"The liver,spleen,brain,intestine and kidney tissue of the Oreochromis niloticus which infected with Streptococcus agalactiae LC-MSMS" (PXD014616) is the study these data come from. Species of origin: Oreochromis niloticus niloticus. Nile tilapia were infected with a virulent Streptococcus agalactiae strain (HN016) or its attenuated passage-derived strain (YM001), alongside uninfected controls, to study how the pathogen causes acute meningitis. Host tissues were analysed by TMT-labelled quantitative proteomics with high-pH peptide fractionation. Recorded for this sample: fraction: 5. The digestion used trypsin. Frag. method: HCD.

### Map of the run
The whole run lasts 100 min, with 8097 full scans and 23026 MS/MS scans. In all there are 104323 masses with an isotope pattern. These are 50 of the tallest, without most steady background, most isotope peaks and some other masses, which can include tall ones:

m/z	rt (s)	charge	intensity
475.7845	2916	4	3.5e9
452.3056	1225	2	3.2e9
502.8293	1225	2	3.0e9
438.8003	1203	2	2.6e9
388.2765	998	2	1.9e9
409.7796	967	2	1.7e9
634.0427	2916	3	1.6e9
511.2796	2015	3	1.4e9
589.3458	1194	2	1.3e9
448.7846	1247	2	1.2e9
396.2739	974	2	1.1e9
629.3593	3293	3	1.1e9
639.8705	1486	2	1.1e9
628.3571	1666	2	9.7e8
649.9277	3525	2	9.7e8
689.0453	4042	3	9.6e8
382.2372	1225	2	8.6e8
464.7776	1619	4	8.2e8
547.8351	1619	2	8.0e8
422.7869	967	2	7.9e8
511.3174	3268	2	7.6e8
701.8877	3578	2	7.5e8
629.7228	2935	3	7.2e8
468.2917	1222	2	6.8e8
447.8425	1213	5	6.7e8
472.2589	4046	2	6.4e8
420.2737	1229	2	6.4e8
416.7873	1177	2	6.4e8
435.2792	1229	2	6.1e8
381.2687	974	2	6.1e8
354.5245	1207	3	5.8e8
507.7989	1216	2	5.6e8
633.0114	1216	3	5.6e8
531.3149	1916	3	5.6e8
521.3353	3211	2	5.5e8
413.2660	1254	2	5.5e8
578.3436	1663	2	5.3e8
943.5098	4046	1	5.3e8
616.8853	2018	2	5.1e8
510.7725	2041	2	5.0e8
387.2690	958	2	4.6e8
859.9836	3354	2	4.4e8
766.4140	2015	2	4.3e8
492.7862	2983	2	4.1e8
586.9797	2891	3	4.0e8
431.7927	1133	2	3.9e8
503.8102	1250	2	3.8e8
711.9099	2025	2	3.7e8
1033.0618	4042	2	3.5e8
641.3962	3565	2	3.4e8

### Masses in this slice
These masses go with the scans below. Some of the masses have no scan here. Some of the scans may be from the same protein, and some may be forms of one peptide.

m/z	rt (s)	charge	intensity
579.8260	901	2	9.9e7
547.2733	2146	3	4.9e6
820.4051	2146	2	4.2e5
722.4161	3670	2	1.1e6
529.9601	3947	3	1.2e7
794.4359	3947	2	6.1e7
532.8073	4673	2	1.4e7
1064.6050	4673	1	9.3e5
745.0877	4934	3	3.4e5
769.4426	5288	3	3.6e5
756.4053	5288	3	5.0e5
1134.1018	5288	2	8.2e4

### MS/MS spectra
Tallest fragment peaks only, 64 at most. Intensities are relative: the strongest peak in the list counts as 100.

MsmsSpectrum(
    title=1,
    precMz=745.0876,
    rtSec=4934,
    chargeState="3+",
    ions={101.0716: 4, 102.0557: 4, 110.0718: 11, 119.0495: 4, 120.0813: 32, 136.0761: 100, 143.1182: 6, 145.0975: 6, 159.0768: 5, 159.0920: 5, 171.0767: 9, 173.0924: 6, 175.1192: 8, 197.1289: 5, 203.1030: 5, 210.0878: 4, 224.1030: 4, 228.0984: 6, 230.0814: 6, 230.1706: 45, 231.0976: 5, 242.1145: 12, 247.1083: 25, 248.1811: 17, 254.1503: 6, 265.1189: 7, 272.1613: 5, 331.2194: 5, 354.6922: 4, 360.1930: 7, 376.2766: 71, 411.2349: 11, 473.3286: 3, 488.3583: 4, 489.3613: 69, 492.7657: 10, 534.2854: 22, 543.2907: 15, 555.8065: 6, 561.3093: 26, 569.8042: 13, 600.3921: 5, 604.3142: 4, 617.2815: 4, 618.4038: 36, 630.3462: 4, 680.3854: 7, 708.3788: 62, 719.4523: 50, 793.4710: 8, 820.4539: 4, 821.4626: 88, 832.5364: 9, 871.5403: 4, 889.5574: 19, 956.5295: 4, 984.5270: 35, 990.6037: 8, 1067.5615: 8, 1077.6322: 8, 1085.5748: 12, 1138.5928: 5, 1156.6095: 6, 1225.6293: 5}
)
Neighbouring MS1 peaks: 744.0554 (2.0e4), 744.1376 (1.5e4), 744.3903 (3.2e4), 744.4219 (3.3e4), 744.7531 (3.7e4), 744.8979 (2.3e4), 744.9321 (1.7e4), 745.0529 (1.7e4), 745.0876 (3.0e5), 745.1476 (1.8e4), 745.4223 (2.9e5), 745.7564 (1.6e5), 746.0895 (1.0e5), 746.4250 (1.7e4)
Best match: [TMT6plex]-TTEFLYTASTGLTELK[TMT6plex] [very high]
Peak identities: 102.0557 [Imm-E] | 120.0813 [Imm-F] | 136.0761 [Imm-Y] | 145.0975 [internal TA-CO] | 159.0768 [internal AS] | 173.0924 [internal TA] | 203.1030 [internal TE-CO] | 230.1706 [whole tag] | 231.0976 [internal TE] | 247.1083 [internal YT-H2O] | 254.1503 [internal TGL-H2O] | 265.1189 [internal YT] | 272.1613 [internal TGL] | 331.2194 [b1] | 376.2766 [y1] | 489.3613 [y2] | 561.3093 [b3] | 600.3921 [y3-H2O] | 618.4038 [y3] | 680.3854 [a4] | 708.3788 [b4] | 719.4523 [y4] | 793.4710 [a5] | 821.4626 [b5] | 832.5364 [y5] | 871.5403 [y6-H2O] | 889.5574 [y6] | 956.5295 [a6] | 984.5270 [b6] | 990.6037 [y7] | 1067.5615 [b7-H2O] | 1077.6322 [y8] | 1085.5748 [b7] | 1138.5928 [b8-H2O] | 1156.6095 [b8] | 1225.6293 [b9-H2O]

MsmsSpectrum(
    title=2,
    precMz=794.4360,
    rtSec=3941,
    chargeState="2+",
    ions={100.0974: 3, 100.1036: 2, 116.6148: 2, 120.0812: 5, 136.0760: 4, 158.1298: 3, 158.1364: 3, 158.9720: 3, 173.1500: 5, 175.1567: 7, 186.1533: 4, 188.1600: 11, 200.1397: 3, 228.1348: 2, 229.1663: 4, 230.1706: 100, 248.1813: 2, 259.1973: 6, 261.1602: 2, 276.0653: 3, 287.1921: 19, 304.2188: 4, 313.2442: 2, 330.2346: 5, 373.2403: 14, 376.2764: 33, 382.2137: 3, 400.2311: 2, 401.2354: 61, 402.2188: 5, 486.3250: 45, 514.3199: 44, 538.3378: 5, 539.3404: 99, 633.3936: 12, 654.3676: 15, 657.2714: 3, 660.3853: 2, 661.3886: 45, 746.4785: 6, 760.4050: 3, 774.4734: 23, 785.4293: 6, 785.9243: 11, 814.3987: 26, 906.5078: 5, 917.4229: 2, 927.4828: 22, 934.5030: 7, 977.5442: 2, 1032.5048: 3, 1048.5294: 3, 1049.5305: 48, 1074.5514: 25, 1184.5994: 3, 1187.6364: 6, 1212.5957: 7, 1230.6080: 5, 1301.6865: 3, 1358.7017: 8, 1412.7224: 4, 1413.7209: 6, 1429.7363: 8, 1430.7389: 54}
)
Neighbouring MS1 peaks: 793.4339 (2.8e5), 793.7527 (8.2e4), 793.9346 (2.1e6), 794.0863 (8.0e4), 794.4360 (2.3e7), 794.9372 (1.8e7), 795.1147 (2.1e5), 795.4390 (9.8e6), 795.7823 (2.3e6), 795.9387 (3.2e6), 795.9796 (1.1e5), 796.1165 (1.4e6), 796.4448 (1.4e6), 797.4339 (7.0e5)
Best match: [TMT6plex]-GNIFLC[Carbamidomethyl]DYK[TMT6plex] [very high]
Peak identities: 120.0812 [Imm-F] | 136.0760 [Imm-Y] | 200.1397 [internal NI-CO] | 228.1348 [internal NI] | 230.1706 [whole tag] | 259.1973 [a1] | 261.1602 [internal IF] | 276.0653 [internal C[Carbamidomethyl]D] | 287.1921 [b1] | 373.2403 [a2] | 376.2764 [y1] | 401.2354 [b2] | 486.3250 [a3] | 514.3199 [b3] | 539.3404 [y2] | 633.3936 [a4] | 654.3676 [y3] | 661.3886 [b4] | 746.4785 [a5] | 774.4734 [b5] | 785.4293 [precursor-H2O 2+] | 785.9243 [precursor-NH3 2+] | 814.3987 [y4] | 906.5078 [a6] | 927.4828 [y5] | 934.5030 [b6] | 1032.5048 [b7-NH3] | 1049.5305 [b7] | 1074.5514 [y6] | 1184.5994 [a8] | 1187.6364 [y7] | 1212.5957 [b8] | 1301.6865 [y8]

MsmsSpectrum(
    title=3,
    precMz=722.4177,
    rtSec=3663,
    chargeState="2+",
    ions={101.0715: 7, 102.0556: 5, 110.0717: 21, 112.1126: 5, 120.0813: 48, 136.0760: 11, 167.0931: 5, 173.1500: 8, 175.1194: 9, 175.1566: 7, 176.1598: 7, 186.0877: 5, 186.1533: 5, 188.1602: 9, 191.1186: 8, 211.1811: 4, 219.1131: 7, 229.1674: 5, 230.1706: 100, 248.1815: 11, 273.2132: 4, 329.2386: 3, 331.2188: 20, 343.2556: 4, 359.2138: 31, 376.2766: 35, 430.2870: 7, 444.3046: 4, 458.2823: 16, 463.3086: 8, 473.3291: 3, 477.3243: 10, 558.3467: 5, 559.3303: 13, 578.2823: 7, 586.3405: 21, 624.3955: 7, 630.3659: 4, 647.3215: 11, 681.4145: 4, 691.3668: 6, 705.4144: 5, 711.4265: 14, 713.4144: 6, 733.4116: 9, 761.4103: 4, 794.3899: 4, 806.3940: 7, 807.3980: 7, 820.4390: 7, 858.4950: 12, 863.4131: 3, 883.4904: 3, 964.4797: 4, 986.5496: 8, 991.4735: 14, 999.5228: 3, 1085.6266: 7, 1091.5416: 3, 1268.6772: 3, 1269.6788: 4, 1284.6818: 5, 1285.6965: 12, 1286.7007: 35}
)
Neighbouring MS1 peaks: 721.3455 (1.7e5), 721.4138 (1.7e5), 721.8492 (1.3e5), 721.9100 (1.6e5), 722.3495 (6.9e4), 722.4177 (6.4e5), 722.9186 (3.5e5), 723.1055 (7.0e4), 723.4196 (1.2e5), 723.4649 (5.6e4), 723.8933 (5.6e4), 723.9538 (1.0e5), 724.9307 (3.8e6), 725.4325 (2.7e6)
Best match: [TMT6plex]-EVQFSFTK[TMT6plex] [very high]
Peak identities: 101.0715 [Imm-Q] | 102.0556 [Imm-E] | 120.0813 [Imm-F] | 230.1706 [whole tag] | 331.2188 [a1] | 359.2138 [b1] | 376.2766 [y1] | 430.2870 [a2] | 458.2823 [b2] | 477.3243 [y2] | 558.3467 [a3] | 586.3405 [b3] | 624.3955 [y3] | 705.4144 [a4] | 711.4265 [y4] | 713.4144 [precursor-H2O 2+] | 733.4116 [b4] | 820.4390 [b5] | 858.4950 [y5] | 986.5496 [y6] | 1085.6266 [y7]

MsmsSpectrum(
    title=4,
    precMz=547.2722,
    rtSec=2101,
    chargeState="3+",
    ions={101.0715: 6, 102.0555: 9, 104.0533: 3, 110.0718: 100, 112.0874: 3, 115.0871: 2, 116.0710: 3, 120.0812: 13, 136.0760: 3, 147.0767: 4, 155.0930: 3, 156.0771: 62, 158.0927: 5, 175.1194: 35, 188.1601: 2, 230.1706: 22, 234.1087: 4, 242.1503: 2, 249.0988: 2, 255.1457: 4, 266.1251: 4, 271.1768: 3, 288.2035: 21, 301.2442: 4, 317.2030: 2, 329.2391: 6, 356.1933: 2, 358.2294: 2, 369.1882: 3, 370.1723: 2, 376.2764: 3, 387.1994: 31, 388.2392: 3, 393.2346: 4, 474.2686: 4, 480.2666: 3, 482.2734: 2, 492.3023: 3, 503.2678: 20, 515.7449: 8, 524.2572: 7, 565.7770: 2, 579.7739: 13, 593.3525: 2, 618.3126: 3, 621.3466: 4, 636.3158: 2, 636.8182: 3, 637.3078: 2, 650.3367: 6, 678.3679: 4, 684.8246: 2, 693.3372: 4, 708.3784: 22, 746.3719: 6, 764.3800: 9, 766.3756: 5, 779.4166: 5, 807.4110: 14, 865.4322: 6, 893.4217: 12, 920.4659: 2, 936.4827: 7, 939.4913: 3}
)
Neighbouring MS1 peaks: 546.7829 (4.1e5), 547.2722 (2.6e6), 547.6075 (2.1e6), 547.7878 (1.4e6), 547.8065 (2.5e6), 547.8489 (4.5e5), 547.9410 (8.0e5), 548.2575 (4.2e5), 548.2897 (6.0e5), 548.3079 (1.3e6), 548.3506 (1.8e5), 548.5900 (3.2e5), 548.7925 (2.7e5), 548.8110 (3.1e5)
Best match: [TMT6plex]-SADFNEHQLNVH [very high]
Peak identities: 101.0715 [Imm-Q] | 102.0555 [Imm-E] | 110.0718 [Imm-H] | 120.0812 [Imm-F] | 156.0771 [y1] | 230.1706 [whole tag] | 242.1503 [internal QL] | 255.1457 [y2] | 266.1251 [internal HQ] | 317.2030 [b1] | 356.1933 [internal QLN] | 369.1882 [y3] | 388.2392 [b2] | 482.2734 [y4] | 503.2678 [b3] | 515.7449 [b7 2+] | 579.7739 [b8 2+] | 636.3158 [b9 2+] | 636.8182 [b9 2+ 13C] | 650.3367 [b4] | 684.8246 [b10-NH3 2+] | 693.3372 [b10 2+] | 746.3719 [b5-H2O] | 764.3800 [b5] | 865.4322 [a6] | 893.4217 [b6]

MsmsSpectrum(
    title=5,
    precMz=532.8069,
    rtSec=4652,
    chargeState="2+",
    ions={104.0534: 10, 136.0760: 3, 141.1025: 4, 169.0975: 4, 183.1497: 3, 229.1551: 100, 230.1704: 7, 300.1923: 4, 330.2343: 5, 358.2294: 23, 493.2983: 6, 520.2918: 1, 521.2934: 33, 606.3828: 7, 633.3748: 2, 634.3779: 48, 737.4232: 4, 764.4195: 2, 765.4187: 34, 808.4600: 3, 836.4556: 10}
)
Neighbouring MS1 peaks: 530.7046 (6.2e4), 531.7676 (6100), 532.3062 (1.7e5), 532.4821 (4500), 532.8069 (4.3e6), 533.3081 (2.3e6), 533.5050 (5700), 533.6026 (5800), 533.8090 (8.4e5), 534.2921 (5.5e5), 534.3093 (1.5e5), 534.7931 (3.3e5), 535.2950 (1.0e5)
Best match: [TMT6plex]-QYLMAPL [very high]
Peak identities: 104.0534 [Imm-M] | 136.0760 [Imm-Y] | 141.1025 [internal AP-CO] | 169.0975 [internal AP] | 229.1551 [y2] | 230.1704 [whole tag] | 300.1923 [y3] | 330.2343 [a1] | 358.2294 [b1] | 493.2983 [a2] | 521.2934 [b2] | 606.3828 [a3] | 634.3779 [b3] | 737.4232 [a4] | 765.4187 [b4] | 808.4600 [a5] | 836.4556 [b5]

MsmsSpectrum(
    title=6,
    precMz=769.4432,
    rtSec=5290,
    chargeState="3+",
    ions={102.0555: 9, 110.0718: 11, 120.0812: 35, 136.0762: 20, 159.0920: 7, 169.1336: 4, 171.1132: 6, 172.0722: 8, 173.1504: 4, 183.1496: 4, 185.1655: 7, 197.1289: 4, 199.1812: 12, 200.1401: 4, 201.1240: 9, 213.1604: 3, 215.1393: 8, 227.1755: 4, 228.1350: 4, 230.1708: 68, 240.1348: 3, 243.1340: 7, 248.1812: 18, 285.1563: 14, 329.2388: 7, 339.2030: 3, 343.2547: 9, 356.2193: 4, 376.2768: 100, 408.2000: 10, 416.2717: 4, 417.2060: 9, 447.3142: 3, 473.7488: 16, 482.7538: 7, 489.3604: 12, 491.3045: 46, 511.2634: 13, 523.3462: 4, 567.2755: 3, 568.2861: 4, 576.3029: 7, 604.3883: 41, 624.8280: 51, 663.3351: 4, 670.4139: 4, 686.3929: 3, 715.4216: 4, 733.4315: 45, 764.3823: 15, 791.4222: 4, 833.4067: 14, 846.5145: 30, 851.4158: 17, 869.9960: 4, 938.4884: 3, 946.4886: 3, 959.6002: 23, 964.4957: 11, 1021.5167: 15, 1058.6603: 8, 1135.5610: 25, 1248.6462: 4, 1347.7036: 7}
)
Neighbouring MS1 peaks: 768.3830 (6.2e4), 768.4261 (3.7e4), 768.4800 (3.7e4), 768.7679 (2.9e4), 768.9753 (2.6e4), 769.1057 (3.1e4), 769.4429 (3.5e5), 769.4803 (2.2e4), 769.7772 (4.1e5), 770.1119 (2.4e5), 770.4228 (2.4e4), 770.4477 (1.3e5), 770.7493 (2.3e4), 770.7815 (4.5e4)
Best match: [TMT6plex]-VSC[Carbamidomethyl]STSLGNLVLIELDK[TMT6plex] [very high]
Peak identities: 102.0555 [Imm-E] | 171.1132 [internal LG] | 172.0722 [internal GN] | 185.1655 [internal LV-CO] | 199.1812 [internal LI-CO] | 200.1401 [internal NL-CO] | 201.1240 [internal SL] | 213.1604 [internal LV] | 215.1393 [internal IE-CO] | 227.1755 [internal LI] | 228.1350 [internal NL] | 230.1708 [whole tag] | 243.1340 [internal IE] | 285.1563 [internal LGN] | 329.2388 [b1] | 356.2193 [internal LIE] | 376.2768 [y1] | 416.2717 [b2] | 491.3045 [y2] | 576.3029 [b3] | 604.3883 [y3] | 663.3351 [b4] | 715.4216 [y4-H2O] | 733.4315 [y4] | 764.3823 [b5] | 833.4067 [b6-H2O] | 846.5145 [y5] | 851.4158 [b6] | 946.4886 [b7-H2O] | 959.6002 [y6] | 964.4957 [b7] | 1021.5167 [b8] | 1058.6603 [y7] | 1135.5610 [b9] | 1248.6462 [b10]

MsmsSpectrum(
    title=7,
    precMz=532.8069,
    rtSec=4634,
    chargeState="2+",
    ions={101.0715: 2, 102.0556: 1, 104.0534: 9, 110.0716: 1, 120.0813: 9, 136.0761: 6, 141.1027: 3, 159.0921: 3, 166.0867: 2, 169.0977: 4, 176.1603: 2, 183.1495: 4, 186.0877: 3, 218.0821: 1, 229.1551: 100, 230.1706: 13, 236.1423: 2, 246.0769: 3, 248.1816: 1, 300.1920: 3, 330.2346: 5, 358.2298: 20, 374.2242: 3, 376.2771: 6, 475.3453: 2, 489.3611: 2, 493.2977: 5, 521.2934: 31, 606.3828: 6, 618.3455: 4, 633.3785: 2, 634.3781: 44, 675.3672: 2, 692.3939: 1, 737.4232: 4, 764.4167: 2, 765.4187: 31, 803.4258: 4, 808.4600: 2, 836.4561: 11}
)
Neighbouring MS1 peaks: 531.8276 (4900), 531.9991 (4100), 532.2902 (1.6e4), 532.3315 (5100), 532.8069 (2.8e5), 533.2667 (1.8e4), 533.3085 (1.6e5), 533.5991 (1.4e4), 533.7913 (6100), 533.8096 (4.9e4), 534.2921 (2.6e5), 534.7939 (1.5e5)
Same precursor as scan 5 and at about the same time. Shared peaks include that scan's b1, b2, b3, b4, b5, y2 and y3.
Best match: [TMT6plex]-QYLMAPL [high]
Peak identities: 101.0715 [Imm-Q] | 104.0534 [Imm-M] | 136.0761 [Imm-Y] | 141.1027 [internal AP-CO] | 169.0977 [internal AP] | 229.1551 [y2] | 230.1706 [whole tag] | 300.1920 [y3] | 330.2346 [a1] | 358.2298 [b1] | 493.2977 [a2] | 521.2934 [b2] | 606.3828 [a3] | 634.3781 [b3] | 737.4232 [a4] | 765.4187 [b4] | 808.4600 [a5] | 836.4561 [b5]

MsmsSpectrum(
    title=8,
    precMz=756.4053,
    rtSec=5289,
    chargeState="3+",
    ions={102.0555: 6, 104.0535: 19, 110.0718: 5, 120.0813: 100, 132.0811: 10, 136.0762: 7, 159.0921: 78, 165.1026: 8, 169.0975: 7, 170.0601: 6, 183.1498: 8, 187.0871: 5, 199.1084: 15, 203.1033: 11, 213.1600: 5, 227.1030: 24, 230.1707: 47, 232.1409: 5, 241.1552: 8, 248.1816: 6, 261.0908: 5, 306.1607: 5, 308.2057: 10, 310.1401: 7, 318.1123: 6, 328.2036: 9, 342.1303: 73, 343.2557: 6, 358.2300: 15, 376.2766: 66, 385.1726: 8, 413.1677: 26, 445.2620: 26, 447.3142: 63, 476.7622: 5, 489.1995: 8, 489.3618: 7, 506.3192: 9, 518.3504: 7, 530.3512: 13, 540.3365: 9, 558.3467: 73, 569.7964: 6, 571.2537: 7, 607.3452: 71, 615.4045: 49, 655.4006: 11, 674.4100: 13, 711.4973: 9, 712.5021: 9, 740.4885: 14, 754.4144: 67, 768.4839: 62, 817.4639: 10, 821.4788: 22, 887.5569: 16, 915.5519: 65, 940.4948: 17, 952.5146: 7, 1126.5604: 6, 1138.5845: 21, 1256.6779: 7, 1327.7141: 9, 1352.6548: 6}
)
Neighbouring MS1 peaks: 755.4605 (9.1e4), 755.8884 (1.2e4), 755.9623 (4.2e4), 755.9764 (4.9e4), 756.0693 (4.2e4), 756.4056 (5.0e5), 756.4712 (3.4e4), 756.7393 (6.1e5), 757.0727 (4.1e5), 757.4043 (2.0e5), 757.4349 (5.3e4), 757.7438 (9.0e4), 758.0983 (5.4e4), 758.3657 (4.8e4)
Best match: [TMT6plex]-QSLPLFPEDAWFC[Carbamidomethyl]AK[TMT6plex] [very high]
Peak identities: 102.0555 [Imm-E] | 120.0813 [Imm-F] | 159.0921 [Imm-W] | 199.1084 [internal PE-CO] | 227.1030 [internal PE] | 230.1707 [whole tag] | 342.1303 [internal PED] | 358.2300 [b1] | 376.2766 [y1] | 413.1677 [internal PEDA] | 445.2620 [b2] | 447.3142 [y2] | 489.1995 [internal FPED] | 530.3512 [a3] | 540.3365 [b3-H2O] | 558.3467 [b3] | 607.3452 [y3] | 655.4006 [b4] | 740.4885 [a5] | 754.4144 [y4] | 768.4839 [b5] | 887.5569 [a6] | 915.5519 [b6] | 940.4948 [y5] | 1126.5604 [y7] | 1256.6779 [b9] | 1327.7141 [b10] | 1352.6548 [y9]

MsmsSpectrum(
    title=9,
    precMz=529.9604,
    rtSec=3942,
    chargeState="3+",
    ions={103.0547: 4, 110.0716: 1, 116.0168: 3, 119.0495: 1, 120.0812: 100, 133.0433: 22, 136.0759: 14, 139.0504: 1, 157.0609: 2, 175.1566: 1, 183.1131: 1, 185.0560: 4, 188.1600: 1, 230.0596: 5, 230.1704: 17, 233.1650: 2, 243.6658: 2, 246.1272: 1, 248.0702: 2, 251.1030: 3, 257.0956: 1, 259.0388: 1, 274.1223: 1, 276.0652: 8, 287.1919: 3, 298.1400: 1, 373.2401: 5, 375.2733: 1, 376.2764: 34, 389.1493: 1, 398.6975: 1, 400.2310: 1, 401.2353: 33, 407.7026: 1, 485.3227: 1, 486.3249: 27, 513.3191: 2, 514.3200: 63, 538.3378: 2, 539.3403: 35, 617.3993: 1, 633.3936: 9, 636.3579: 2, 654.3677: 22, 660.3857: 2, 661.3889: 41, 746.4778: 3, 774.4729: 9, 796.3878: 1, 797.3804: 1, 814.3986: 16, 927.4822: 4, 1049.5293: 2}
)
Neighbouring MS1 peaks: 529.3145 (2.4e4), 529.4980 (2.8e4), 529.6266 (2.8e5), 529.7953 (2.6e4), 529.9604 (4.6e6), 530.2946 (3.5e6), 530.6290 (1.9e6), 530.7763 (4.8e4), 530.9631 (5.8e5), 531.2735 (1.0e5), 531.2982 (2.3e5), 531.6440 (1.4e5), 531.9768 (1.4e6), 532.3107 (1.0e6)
The same neutral mass as scan 2, at another charge and at about the same time. Recurring here: that scan's b4, b5, b7, y1, y2, y3, y4 and y5.
Best match: [TMT6plex]-GNIFLC[Carbamidomethyl]DYK[TMT6plex] [very high]
Peak identities: 120.0812 [Imm-F] | 133.0433 [Imm-C(cam)] | 136.0759 [Imm-Y] | 230.1704 [whole tag] | 246.1272 [internal LC[Carbamidomethyl]-CO] | 248.0702 [internal C[Carbamidomethyl]D-CO] | 274.1223 [internal LC[Carbamidomethyl]] | 276.0652 [internal C[Carbamidomethyl]D] | 287.1919 [b1] | 373.2401 [a2] | 376.2764 [y1] | 389.1493 [internal LC[Carbamidomethyl]D] | 398.6975 [y4-H2O 2+] | 401.2353 [b2] | 407.7026 [y4 2+] | 486.3249 [a3] | 514.3200 [b3] | 539.3403 [y2] | 633.3936 [a4] | 636.3579 [y3-H2O] | 654.3677 [y3] | 661.3889 [b4] | 746.4778 [a5] | 774.4729 [b5] | 796.3878 [y4-H2O] | 814.3986 [y4] | 927.4822 [y5] | 1049.5293 [b7]

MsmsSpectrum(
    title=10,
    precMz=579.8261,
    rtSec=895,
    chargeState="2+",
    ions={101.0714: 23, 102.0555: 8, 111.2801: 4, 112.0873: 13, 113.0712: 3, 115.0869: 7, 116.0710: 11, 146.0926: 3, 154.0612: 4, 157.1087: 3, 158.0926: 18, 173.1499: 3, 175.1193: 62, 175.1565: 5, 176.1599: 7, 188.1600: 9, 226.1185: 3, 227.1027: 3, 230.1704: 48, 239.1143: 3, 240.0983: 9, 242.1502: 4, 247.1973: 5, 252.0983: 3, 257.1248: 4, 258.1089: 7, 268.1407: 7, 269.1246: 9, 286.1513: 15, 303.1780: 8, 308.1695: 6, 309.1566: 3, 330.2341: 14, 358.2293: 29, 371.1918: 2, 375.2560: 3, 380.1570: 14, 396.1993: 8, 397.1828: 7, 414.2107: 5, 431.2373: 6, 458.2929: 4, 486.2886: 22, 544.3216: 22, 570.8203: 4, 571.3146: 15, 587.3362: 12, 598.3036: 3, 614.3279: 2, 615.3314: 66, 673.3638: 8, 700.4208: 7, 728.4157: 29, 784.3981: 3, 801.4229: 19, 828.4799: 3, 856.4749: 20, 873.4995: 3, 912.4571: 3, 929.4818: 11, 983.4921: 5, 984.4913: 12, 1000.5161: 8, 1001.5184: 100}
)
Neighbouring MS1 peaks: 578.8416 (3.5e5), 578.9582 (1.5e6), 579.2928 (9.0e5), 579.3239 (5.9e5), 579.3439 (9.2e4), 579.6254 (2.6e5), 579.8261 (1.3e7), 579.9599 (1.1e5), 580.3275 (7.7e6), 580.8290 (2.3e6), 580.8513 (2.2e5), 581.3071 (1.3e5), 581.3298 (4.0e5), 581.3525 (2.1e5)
Best match: [TMT6plex]-QQEIQQR [very high]
Peak identities: 101.0714 [Imm-Q] | 102.0555 [Imm-E] | 112.0873 [Imm-R-NH3] | 157.1087 [y1-H2O] | 158.0926 [y1-NH3] | 175.1193 [y1] | 230.1704 [whole tag] | 240.0983 [internal QE-H2O] | 242.1502 [internal IQ] | 257.1248 [internal QQ] | 258.1089 [internal QE] | 286.1513 [y2-NH3] | 303.1780 [y2] | 330.2341 [a1] | 358.2293 [b1] | 371.1918 [internal QEI] | 414.2107 [y3-NH3] | 431.2373 [y3] | 458.2929 [a2] | 486.2886 [b2] | 544.3216 [y4] | 570.8203 [precursor-H2O 2+] | 571.3146 [precursor-NH3 2+] | 587.3362 [a3] | 598.3036 [b3-NH3] | 615.3314 [b3] | 673.3638 [y5] | 700.4208 [a4] | 728.4157 [b4] | 784.3981 [y6-NH3] | 801.4229 [y6] | 828.4799 [a5] | 856.4749 [b5]

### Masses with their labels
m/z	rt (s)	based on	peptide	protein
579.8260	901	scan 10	[TMT6plex]-QQEIQQR	a variant or close relative of Arachidonate 12-lipoxygenase, 12R-type (A0A669FCD5)
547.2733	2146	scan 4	[TMT6plex]-SADFNEHQLNVH	Arachidonate 12-lipoxygenase, 12R-type (A0A669FCD5)
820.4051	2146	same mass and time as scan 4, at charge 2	[TMT6plex]-SADFNEHQLNVH	Arachidonate 12-lipoxygenase, 12R-type (A0A669FCD5)
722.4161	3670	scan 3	[TMT6plex]-EVQFSFTK[TMT6plex]	Arachidonate 12-lipoxygenase, 12R-type (A0A669FCD5)
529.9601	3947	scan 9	[TMT6plex]-GNIFLC[Carbamidomethyl]DYK[TMT6plex]	Arachidonate 12-lipoxygenase, 12R-type (A0A669FCD5)
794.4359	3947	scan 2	[TMT6plex]-GNIFLC[Carbamidomethyl]DYK[TMT6plex]	Arachidonate 12-lipoxygenase, 12R-type (A0A669FCD5)
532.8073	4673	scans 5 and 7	[TMT6plex]-QYLMAPL	Arachidonate 12-lipoxygenase, 12R-type (A0A669FCD5)
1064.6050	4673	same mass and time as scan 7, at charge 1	[TMT6plex]-QYLMAPL	Arachidonate 12-lipoxygenase, 12R-type (A0A669FCD5)
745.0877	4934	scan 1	[TMT6plex]-TTEFLYTASTGLTELK[TMT6plex]	Arachidonate 12-lipoxygenase, 12R-type (A0A669FCD5)
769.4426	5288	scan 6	[TMT6plex]-VSC[Carbamidomethyl]STSLGNLVLIELDK[TMT6plex]	Arachidonate 12-lipoxygenase, 12R-type (A0A669FCD5)
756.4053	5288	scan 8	[TMT6plex]-QSLPLFPEDAWFC[Carbamidomethyl]AK[TMT6plex]	Arachidonate 12-lipoxygenase, 12R-type (A0A669FCD5)
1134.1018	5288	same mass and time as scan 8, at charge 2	[TMT6plex]-QSLPLFPEDAWFC[Carbamidomethyl]AK[TMT6plex]	Arachidonate 12-lipoxygenase, 12R-type (A0A669FCD5)

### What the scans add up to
- Scans 1, 2, 3, 4, 5, 6, 7, 8, 9 and 10: 8 peptides of Arachidonate 12-lipoxygenase, 12R-type (LOC100706043, A0A669FCD5) or of its close relatives.